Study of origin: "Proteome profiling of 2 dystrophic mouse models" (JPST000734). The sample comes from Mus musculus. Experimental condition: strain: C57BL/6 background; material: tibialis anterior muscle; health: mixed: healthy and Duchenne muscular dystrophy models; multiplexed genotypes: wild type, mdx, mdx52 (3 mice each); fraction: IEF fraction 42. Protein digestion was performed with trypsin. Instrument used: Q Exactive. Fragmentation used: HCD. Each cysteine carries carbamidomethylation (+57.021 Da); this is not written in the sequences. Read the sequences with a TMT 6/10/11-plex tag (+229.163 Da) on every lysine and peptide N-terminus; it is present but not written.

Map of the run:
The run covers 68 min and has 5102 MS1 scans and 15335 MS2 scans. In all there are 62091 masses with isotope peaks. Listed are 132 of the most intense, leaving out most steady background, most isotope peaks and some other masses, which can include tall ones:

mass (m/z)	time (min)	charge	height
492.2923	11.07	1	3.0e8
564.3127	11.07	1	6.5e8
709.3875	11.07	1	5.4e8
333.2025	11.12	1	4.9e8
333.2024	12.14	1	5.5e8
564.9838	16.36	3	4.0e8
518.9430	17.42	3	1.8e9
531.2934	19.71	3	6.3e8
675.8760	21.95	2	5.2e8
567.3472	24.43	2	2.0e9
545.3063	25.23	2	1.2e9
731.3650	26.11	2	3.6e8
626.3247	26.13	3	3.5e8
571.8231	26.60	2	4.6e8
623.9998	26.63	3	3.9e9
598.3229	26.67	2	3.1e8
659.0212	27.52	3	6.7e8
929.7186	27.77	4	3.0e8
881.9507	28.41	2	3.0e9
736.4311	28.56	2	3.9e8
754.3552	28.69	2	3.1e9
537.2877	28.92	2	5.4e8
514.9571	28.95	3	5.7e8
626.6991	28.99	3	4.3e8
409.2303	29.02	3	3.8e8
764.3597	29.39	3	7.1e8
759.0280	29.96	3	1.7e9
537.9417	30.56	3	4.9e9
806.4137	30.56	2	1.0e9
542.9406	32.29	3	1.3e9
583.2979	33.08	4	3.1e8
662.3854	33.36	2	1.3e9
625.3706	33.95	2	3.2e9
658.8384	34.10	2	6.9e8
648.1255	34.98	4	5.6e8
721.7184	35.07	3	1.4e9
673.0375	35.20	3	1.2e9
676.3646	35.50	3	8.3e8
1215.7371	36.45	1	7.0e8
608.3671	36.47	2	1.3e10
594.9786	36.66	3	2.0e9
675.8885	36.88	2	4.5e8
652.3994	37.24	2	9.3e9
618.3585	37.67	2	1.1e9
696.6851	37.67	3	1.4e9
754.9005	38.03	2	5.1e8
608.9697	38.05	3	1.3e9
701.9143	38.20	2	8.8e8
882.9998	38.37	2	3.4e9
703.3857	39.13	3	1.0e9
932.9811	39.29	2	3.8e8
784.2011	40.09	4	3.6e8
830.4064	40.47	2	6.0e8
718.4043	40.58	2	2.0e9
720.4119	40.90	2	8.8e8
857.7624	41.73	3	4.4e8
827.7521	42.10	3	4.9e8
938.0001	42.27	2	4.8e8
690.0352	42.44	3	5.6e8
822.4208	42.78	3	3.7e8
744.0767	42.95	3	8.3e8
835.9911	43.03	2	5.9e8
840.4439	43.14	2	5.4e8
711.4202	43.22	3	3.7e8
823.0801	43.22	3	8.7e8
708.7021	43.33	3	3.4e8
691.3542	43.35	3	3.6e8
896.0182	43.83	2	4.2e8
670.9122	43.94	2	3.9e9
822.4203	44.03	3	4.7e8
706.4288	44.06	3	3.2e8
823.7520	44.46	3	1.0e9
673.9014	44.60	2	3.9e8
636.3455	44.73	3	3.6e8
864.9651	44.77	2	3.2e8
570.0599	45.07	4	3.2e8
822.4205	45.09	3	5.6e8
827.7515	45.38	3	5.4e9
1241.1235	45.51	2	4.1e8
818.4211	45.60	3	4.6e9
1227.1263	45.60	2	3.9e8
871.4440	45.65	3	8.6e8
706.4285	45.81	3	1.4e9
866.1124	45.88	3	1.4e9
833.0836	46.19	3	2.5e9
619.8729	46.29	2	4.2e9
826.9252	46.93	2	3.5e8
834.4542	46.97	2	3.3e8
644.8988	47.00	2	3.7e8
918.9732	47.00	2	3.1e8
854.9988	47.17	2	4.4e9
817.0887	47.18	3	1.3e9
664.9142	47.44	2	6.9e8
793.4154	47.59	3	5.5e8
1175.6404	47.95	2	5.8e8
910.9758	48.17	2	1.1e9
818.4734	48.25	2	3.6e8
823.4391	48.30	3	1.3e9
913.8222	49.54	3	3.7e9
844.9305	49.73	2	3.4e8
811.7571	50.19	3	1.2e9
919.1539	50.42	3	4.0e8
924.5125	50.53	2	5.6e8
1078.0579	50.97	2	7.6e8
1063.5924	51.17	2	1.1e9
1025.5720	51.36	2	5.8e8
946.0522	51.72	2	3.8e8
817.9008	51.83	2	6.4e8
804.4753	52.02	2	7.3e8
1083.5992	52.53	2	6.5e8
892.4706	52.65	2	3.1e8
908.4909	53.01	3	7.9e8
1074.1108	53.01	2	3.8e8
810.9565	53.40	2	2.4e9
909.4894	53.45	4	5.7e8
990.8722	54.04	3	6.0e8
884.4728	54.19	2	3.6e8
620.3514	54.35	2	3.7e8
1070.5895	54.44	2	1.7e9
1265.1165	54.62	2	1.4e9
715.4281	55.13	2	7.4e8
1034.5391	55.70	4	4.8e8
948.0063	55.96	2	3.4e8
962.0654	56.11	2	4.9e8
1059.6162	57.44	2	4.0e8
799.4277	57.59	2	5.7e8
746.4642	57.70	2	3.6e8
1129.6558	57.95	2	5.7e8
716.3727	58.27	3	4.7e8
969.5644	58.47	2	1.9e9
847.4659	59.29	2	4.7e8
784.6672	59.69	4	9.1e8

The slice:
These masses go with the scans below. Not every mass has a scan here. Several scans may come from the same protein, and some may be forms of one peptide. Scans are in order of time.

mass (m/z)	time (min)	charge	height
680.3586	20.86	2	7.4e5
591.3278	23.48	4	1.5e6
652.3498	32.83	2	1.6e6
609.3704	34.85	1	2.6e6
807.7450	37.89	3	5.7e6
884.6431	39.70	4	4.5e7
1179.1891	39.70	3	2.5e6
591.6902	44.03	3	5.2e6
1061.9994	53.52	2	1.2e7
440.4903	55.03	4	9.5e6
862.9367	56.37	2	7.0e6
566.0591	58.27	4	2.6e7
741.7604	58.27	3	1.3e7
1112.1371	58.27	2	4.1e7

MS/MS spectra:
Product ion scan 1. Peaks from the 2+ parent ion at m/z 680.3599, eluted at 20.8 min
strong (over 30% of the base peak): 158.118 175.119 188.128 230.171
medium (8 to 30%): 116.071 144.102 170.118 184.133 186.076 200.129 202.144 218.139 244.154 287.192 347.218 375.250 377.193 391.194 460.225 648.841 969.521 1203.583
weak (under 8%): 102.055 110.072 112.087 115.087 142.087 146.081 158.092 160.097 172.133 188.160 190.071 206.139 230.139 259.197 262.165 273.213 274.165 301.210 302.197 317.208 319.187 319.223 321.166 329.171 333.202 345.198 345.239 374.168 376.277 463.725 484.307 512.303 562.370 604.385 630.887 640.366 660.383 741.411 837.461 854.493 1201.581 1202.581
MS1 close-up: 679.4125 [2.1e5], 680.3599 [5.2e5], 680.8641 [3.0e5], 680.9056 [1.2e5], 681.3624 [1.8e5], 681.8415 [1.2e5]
What each peak is:
y1 +R	175.119
y3 +SE	391.194
b1 +G	287.192
b3 +PQ	512.303
b4 +Q	640.366
b5 +T	741.411
b6 +L	854.493
b7 +D	969.521
y1-NH3	158.092
y3-NH3	374.168
b6-NH3	837.461
a1	259.197
a3	484.307
imm. E	102.055
imm. R-NH3	112.087
cleaved tag	230.171
Interpretation: GPQQTLDSER
Certainty: confident, 99%
Alternatives: n/a

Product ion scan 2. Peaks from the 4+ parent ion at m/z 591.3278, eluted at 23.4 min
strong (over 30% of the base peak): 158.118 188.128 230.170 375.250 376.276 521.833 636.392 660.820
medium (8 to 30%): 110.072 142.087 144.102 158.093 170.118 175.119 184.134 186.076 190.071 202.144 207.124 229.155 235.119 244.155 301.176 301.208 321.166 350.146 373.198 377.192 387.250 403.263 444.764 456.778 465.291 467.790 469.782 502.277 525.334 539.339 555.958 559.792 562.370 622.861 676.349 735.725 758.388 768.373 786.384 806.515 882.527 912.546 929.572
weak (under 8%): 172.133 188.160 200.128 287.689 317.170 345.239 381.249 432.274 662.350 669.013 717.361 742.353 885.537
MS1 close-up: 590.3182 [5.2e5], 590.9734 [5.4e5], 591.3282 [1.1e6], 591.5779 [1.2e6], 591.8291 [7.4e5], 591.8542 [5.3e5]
What each peak is:
y1 +K	376.276
y6	929.572
y6^2	465.291
y7^2 +I	521.833
y9^2 +SD	622.861
b1 +A	301.208
b3^2 +KD	387.250
b4^2 +D	444.764
b5^2 +D	502.277
b6^2 +D	559.792
b8^2 +SD	660.820
b9^2 +I	717.361
y6-NH3	912.546
y6-NH3^2	456.778
cleaved tag	230.170
Interpretation: AKDDDDSDIPTAQRK
Certainty: confident, 99%
Alternatives: n/a

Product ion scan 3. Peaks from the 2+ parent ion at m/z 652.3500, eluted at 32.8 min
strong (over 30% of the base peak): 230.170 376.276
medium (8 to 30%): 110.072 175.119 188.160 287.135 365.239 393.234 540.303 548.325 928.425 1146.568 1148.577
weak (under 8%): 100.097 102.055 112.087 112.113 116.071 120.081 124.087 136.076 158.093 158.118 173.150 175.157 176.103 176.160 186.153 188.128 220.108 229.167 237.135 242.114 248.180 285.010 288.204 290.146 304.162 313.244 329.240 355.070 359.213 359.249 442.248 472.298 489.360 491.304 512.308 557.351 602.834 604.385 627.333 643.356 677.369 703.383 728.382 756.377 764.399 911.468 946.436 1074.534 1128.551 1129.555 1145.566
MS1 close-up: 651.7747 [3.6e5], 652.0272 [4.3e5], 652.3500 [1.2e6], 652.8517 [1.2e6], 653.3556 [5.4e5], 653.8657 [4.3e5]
What each peak is:
y1 +K	376.276
y2 +D	491.304
y3 +G	548.325
y4 +E	677.369
y5 +S	764.399
y6 +F	911.468
b1 +Y	393.234
b2 +F	540.303
b3 +S	627.333
b4 +E	756.377
b6 +GD	928.425
y1-NH3	359.249
a1	365.239
a2	512.308
a4	728.382
imm. E	102.055
imm. F	120.081
imm. Y	136.076
cleaved tag	230.170
Interpretation: YFSEGDK
Certainty: confident, 99%
Alternatives: n/a

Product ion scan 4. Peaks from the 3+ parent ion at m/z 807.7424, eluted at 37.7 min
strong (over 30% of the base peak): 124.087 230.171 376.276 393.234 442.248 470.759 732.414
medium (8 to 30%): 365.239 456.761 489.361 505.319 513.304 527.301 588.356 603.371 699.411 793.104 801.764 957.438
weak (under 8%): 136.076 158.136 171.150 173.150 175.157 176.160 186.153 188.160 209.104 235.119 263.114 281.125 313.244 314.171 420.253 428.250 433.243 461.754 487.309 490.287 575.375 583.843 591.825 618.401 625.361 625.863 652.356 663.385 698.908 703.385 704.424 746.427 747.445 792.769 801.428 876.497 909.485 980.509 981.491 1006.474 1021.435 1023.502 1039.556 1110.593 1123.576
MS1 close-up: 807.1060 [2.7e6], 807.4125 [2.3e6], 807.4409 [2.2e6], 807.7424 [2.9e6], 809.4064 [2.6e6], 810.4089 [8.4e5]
What each peak is:
y1 +K	376.276
y2 +E	505.319
y3 +M[+15.9949]	652.356
b1 +Y	393.234
b2 +P	490.287
b3 +I	603.371
b4 +E[+14.0157]	746.427
b5^2 +H	442.248
b6^2 +G	470.759
y2-H2O	487.309
y3-CH4SO	588.356
y4-CH4SO	703.385
b5-H2O^2	433.243
b6-H2O^2	461.754
a1	365.239
a3	575.375
imm. Y	136.076
cleaved tag	230.171
Interpretation: YPIE[+14.0157]HGVVTNWDDM[+15.9949]EK
Certainty: possible, 45%
Alternatives: none of these (possible, 55%)

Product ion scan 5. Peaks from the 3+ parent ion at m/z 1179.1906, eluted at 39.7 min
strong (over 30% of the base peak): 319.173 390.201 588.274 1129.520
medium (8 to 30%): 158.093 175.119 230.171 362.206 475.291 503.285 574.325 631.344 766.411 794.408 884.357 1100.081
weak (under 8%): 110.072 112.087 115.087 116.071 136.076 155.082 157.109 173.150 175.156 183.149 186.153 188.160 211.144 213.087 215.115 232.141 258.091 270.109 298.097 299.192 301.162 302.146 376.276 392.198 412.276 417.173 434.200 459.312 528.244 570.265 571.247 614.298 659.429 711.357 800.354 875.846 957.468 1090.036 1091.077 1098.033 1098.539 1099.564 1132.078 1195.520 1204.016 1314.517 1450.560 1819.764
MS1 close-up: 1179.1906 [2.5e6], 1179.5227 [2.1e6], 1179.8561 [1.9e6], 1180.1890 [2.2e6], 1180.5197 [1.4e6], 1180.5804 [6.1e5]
What each peak is:
y1 +R	175.119
y2 +G	232.141
y3 +S	319.173
y4 +D	434.200
y6 +GP	588.274
y8 +PD	800.354
y12	1314.517
y15^2 +HCR	884.357
y22^2	1204.016
b1 +C	390.201
b2 +L	503.285
b3 +A	574.325
b4 +G	631.344
b5 +Y	794.408
b6 +Y	957.468
b8 +GD	1129.520
y1-H2O	157.109
y1-NH3	158.093
y2-NH3	215.115
y3-H2O	301.162
y3-NH3	302.146
y4-NH3	417.173
y6-H2O	570.265
y6-NH3	571.247
y15-NH3^2	875.846
a1	362.206
a2	475.291
a5	766.411
GP internal	155.082
PI-CO internal	183.149
PI internal	211.144
DP internal	213.087
PC internal	258.091
GDP internal	270.109
HC internal	298.097
imm. H	110.072
imm. R-NH3	112.087
imm. Y	136.076
cleaved tag	230.171
Interpretation: CLAGYYGDPIIGSGDHCRPCPCPDGPDSGR
Certainty: confident, 99%
Alternatives: n/a

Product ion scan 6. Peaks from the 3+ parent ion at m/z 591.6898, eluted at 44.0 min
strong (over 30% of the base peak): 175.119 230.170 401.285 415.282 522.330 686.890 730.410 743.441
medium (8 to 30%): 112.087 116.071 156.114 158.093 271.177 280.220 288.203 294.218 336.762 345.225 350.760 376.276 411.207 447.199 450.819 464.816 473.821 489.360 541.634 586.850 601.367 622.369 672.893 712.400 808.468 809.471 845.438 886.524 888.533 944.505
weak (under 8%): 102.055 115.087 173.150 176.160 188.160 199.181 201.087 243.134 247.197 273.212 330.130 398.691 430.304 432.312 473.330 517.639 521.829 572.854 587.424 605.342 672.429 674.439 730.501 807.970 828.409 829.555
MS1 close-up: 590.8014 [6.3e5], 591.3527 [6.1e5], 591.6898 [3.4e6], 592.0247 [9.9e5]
What each peak is:
y1 +R	175.119
y2 +L	288.203
y3 +L	401.285
y5 +AE	601.367
y6 +E	730.410
y7 +N[+0.9840]	845.438
y8 +V	944.505
b1 +K	587.424
b1^2	294.218
b2^2 +L	350.760
b3 +E	829.555
b3^2	415.282
b4^2 +V	464.816
b5^2 +N[+0.9840]	522.330
b6^2 +E	586.850
b7^2 +A	622.369
b8^2 +E	686.890
y1-NH3	158.093
y2-NH3	271.177
y6-H2O	712.400
y7-NH3	828.409
EA internal	201.087
LE internal	243.134
EAE internal	330.130
imm. E	102.055
imm. R-NH3	112.087
cleaved tag	230.170
Interpretation: KLEVN[+0.9840]EAELLR
Certainty: confident, 99%
Alternatives: n/a

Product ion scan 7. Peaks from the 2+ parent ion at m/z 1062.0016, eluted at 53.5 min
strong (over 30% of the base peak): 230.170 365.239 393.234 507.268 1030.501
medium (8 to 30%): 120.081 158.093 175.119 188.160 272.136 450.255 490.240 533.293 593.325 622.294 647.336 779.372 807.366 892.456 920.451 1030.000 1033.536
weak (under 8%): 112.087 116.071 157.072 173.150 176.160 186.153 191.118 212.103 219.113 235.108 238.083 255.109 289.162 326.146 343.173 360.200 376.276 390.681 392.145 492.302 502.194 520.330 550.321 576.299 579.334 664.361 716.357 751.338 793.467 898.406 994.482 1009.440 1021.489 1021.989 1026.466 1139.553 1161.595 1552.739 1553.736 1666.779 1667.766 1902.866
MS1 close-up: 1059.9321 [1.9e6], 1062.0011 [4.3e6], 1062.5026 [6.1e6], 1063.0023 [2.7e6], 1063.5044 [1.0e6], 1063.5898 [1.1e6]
What each peak is:
y1 +R	175.119
y2 +N	289.162
y3 +A	360.200
y4 +F	507.268
y5 +D	622.294
y6 +E	751.338
y7 +F	898.406
y8 +Q	1026.466
y9 +I	1139.553
b1 +Y	393.234
b2 +G	450.255
y1-NH3	158.093
y2-NH3	272.136
y3-NH3	343.173
y4-NH3	490.240
y8-NH3	1009.440
b3-CH4SO	533.293
b4-CH4SO	647.336
b5-CH4SO	807.366
b6-CH4SO	920.451
b7-CH4SO	1033.536
b8-CH4SO	1161.595
b11-CH4SO	1552.739
a1	365.239
parent-CH4SO^2	1030.000
FA-CO internal	191.118
FA internal	219.113
FED internal	392.145
imm. R-NH3	112.087
imm. F	120.081
cleaved tag	230.170
parent-CH4SO^2 M+1	1030.501
b11-CH4SO M+1	1553.736
Interpretation: YGM[+15.9949]NCLIQFEDFANR
Certainty: confident, 99%
Alternatives: n/a

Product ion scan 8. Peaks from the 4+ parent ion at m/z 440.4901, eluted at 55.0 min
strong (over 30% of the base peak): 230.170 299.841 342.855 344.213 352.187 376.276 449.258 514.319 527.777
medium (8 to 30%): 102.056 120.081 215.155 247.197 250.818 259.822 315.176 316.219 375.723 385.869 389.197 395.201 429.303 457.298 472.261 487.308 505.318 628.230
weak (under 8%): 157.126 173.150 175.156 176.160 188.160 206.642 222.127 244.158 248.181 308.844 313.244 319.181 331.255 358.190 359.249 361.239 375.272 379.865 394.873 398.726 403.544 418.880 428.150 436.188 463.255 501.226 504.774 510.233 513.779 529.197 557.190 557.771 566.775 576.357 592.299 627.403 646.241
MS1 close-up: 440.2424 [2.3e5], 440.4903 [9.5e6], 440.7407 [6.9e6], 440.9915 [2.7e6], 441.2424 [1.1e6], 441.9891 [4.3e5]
What each peak is:
y1 +K	376.276
y2 +E	505.318
y3 +A	576.357
y6^2 +FE[+37.9469]E	510.233
y7^2 +L	566.775
b1 +N	344.213
b2 +I	457.298
b3 +G	514.319
b4 +I	627.403
y1-NH3	359.249
y2-H2O	487.308
y2-H2O^2	244.158
y6-H2O^2	501.226
y7-H2O^2	557.771
a1	316.219
a2	429.303
LFE[+37.9469] internal	428.150
LFE[+37.9469]E internal	557.190
imm. E	102.056
imm. F	120.081
cleaved tag	230.170
Interpretation: NIGILFEEAEK with a calcium ion in place of two protons (+37.947 Da) (unlocalised)
Certainty: probable, 90%
Alternatives: n/a

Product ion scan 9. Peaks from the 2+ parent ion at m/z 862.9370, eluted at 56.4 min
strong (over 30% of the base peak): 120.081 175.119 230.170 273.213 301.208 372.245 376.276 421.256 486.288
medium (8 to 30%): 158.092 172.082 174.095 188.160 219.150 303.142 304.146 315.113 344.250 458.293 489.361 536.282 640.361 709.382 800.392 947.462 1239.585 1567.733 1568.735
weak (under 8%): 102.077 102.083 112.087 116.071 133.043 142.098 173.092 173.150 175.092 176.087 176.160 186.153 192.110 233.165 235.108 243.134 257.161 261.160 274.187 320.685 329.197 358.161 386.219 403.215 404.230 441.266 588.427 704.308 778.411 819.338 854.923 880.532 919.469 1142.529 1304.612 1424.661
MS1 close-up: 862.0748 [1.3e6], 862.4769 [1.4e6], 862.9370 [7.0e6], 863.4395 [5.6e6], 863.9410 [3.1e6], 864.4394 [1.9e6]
What each peak is:
y1 +R	175.119
y2 +V	274.187
y3 +F	421.256
y4 +D	536.282
y6 +LE	778.411
y9 +GCF	1142.529
y10 +P	1239.585
y12 +AN	1424.661
b1 +A	301.208
b2 +A	372.245
b3 +N	486.288
b5 +PG	640.361
b6 +C	800.392
b7 +F	947.462
b10 +LED	1304.612
y1-NH3	158.092
y2-NH3	257.161
y3-NH3	404.230
a1	273.213
a2	344.250
a3	458.293
a7	919.469
FL-CO internal	233.165
LE internal	243.134
FL internal	261.160
PGC internal	315.113
LED internal	358.161
PGCFLE internal	704.308
imm. R-NH3	112.087
imm. F	120.081
imm. C(cam)	133.043
cleaved tag	230.170
Interpretation: AANPGCFLEDFVR
Certainty: confident, 99%
Alternatives: n/a

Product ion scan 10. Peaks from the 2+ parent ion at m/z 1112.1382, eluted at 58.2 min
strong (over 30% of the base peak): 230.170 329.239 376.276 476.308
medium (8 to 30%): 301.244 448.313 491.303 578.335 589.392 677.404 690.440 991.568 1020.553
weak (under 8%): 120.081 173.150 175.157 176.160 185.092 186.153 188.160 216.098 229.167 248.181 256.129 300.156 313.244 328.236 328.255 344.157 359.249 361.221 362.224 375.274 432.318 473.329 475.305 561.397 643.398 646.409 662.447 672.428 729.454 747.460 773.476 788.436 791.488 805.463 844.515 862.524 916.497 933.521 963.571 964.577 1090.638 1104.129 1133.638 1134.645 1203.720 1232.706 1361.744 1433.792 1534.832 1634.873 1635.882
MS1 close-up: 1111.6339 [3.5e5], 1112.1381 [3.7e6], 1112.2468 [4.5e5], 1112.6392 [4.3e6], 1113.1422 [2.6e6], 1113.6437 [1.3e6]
What each peak is:
y1 +K	376.276
y2 +D	491.303
y3 +S	578.335
y4 +V	677.404
y5 +Q	805.463
y6 +Q	933.521
y7 +S	1020.553
y8 +I	1133.638
y9 +V	1232.706
y10 +E	1361.744
y13 +TTA	1634.873
b1 +V	329.239
b2 +F	476.308
b3 +L	589.392
b4 +T	690.440
b5 +T	791.488
b6 +A	862.524
b7 +E	991.568
b8 +V	1090.638
b9 +I	1203.720
y1-NH3	359.249
y5-NH3	788.436
y6-NH3	916.497
b4-H2O	672.428
b5-H2O	773.476
b6-H2O	844.515
a1	301.244
a2	448.313
a3	561.397
a4	662.447
a7	963.571
SQ internal	216.098
AEV internal	300.156
SQQ internal	344.157
imm. F	120.081
cleaved tag	230.170
y8 M+1	1134.645
y13 M+1	1635.882
Interpretation: VFLTTAEVISQQVSDK
Certainty: confident, 99%
Alternatives: n/a

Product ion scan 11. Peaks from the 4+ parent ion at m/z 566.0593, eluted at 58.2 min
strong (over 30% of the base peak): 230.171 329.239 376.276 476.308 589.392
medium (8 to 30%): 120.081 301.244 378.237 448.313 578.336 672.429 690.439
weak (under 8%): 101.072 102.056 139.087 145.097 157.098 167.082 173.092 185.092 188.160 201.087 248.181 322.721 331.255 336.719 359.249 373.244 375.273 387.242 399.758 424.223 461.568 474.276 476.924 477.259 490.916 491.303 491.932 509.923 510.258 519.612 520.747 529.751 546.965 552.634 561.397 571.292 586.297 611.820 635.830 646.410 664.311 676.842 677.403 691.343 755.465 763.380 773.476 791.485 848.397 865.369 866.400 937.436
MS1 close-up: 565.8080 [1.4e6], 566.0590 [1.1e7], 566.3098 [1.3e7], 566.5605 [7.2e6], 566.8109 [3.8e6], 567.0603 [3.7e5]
What each peak is: no ion series assigned
Interpretation: none found

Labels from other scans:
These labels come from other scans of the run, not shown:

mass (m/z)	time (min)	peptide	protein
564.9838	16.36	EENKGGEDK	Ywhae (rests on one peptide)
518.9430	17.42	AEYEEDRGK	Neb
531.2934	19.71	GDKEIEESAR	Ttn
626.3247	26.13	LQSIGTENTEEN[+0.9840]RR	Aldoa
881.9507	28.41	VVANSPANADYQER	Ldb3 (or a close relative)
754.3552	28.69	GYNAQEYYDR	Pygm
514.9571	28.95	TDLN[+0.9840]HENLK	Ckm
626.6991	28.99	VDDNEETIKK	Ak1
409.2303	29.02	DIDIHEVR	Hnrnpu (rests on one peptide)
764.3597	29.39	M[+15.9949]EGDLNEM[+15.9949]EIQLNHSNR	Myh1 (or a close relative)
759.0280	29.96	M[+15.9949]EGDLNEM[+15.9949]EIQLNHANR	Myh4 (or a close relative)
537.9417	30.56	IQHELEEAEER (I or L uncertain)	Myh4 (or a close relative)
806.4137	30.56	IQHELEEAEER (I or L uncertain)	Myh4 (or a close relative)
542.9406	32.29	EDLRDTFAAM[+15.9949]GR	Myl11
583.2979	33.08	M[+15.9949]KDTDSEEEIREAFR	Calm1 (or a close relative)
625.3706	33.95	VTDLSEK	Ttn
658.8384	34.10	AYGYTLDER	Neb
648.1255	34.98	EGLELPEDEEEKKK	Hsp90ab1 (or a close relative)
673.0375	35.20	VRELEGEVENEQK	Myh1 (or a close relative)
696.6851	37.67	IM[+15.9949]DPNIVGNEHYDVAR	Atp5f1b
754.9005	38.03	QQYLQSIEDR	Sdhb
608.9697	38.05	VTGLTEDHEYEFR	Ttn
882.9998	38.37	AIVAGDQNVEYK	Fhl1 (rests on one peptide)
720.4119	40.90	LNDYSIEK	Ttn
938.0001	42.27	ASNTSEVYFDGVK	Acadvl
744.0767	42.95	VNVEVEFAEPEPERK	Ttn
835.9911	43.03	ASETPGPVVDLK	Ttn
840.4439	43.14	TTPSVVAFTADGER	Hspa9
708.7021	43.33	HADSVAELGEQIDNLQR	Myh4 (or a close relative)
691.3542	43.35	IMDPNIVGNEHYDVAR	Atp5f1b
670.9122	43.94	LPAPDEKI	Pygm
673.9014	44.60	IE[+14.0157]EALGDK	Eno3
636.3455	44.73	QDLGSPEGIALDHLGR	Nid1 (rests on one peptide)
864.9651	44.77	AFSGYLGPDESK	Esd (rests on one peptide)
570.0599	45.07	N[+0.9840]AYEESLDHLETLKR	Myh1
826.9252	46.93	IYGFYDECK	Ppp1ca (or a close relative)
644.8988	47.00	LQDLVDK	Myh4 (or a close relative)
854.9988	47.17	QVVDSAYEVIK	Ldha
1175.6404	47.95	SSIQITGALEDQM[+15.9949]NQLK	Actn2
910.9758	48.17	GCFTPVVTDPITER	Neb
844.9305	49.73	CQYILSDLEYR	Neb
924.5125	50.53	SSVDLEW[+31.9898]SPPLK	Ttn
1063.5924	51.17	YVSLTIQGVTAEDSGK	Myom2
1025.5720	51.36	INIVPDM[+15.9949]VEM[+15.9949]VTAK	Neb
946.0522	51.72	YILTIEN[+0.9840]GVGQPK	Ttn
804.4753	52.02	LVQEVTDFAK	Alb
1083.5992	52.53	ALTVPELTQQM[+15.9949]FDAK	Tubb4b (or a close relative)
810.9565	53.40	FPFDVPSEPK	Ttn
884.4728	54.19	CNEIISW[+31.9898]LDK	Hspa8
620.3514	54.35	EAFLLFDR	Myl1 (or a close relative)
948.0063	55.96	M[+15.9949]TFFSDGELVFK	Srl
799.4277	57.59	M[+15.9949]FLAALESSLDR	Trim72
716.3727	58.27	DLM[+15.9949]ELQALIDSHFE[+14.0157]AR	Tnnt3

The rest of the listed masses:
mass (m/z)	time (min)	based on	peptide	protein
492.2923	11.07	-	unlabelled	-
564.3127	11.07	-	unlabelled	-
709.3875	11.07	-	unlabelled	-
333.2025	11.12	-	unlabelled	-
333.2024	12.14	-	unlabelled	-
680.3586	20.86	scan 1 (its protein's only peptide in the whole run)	GPQQTLDSER	Itpkb (rests on one peptide)
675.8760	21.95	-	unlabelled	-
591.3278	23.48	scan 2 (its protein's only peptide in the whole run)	AKDDDDSDIPTAQRK	Spag9 (rests on one peptide)
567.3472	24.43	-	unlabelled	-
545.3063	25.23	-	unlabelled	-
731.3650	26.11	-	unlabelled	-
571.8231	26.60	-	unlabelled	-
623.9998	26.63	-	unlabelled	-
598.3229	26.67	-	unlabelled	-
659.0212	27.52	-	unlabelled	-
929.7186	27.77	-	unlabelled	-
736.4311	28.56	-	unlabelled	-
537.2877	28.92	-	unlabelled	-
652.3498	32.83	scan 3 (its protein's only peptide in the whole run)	YFSEGDK	Impdh1 (rests on one peptide)
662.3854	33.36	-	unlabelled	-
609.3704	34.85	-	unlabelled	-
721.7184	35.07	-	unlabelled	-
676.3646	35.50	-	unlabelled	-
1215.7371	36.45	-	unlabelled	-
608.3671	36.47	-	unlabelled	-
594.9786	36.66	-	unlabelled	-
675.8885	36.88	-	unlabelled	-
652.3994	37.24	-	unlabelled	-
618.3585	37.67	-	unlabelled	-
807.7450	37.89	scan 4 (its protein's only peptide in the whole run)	YPIE[+14.0157]HGVVTNWDDM[+15.9949]EK (only a guess)	Actbl2, if the peptide is right (rests on one peptide)
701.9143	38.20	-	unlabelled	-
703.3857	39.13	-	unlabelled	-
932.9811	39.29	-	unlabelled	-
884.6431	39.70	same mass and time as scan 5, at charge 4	CLAGYYGDPIIGSGDHCRPCPCPDGPDSGR	Lamb1
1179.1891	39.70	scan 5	CLAGYYGDPIIGSGDHCRPCPCPDGPDSGR	Lamb1
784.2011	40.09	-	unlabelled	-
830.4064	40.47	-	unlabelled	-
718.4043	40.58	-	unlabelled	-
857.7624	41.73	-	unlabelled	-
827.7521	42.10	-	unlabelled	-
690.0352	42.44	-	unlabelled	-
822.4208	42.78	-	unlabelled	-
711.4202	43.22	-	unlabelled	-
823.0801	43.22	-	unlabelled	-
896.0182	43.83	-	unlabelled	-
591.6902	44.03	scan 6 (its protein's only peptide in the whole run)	KLEVN[+0.9840]EAELLR	Cavin1 (rests on one peptide)
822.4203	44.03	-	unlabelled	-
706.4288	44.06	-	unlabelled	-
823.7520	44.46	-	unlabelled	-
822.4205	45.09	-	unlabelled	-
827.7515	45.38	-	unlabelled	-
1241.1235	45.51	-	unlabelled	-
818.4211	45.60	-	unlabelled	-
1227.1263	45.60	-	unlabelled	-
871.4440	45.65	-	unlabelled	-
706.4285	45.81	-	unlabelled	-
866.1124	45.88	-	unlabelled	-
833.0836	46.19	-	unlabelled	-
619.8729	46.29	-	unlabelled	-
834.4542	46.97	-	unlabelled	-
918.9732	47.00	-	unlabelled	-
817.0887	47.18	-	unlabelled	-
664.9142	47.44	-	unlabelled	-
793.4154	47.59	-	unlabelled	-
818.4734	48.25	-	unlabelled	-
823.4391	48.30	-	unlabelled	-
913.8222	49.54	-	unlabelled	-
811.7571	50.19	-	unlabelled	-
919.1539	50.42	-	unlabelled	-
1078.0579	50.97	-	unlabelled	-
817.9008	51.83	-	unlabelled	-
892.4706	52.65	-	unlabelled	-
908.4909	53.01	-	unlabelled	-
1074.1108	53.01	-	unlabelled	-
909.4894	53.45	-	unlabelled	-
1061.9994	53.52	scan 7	YGM[+15.9949]NCLIQFEDFANR	Me1
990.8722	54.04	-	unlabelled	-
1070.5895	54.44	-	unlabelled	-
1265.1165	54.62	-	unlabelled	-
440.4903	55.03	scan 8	NIGILFEEAEK plus a calcium ion in place of two protons (+37.947 Da), site not determined	Lamb1
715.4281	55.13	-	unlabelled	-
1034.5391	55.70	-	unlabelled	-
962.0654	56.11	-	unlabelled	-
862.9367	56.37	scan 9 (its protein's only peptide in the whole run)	AANPGCFLEDFVR	Rab3gap1 (rests on one peptide)
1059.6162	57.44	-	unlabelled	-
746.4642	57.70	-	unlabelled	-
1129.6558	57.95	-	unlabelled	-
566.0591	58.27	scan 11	unlabelled	-
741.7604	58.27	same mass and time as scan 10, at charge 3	VFLTTAEVISQQVSDK	Me1
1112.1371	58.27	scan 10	VFLTTAEVISQQVSDK	Me1
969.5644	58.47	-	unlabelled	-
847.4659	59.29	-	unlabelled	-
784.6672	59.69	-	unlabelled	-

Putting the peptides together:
- Scans 5 and 8: 2 peptides of Laminin subunit beta-1 (Lamb1, P02469). These scans cover residues 898-927 and 1245-1255 of its 1786 residues.
- Scans 7 and 10: 2 peptides of NADP-dependent malic enzyme (Me1, P06801). These scans cover residues 236-250 and 477-492 of its 572 residues.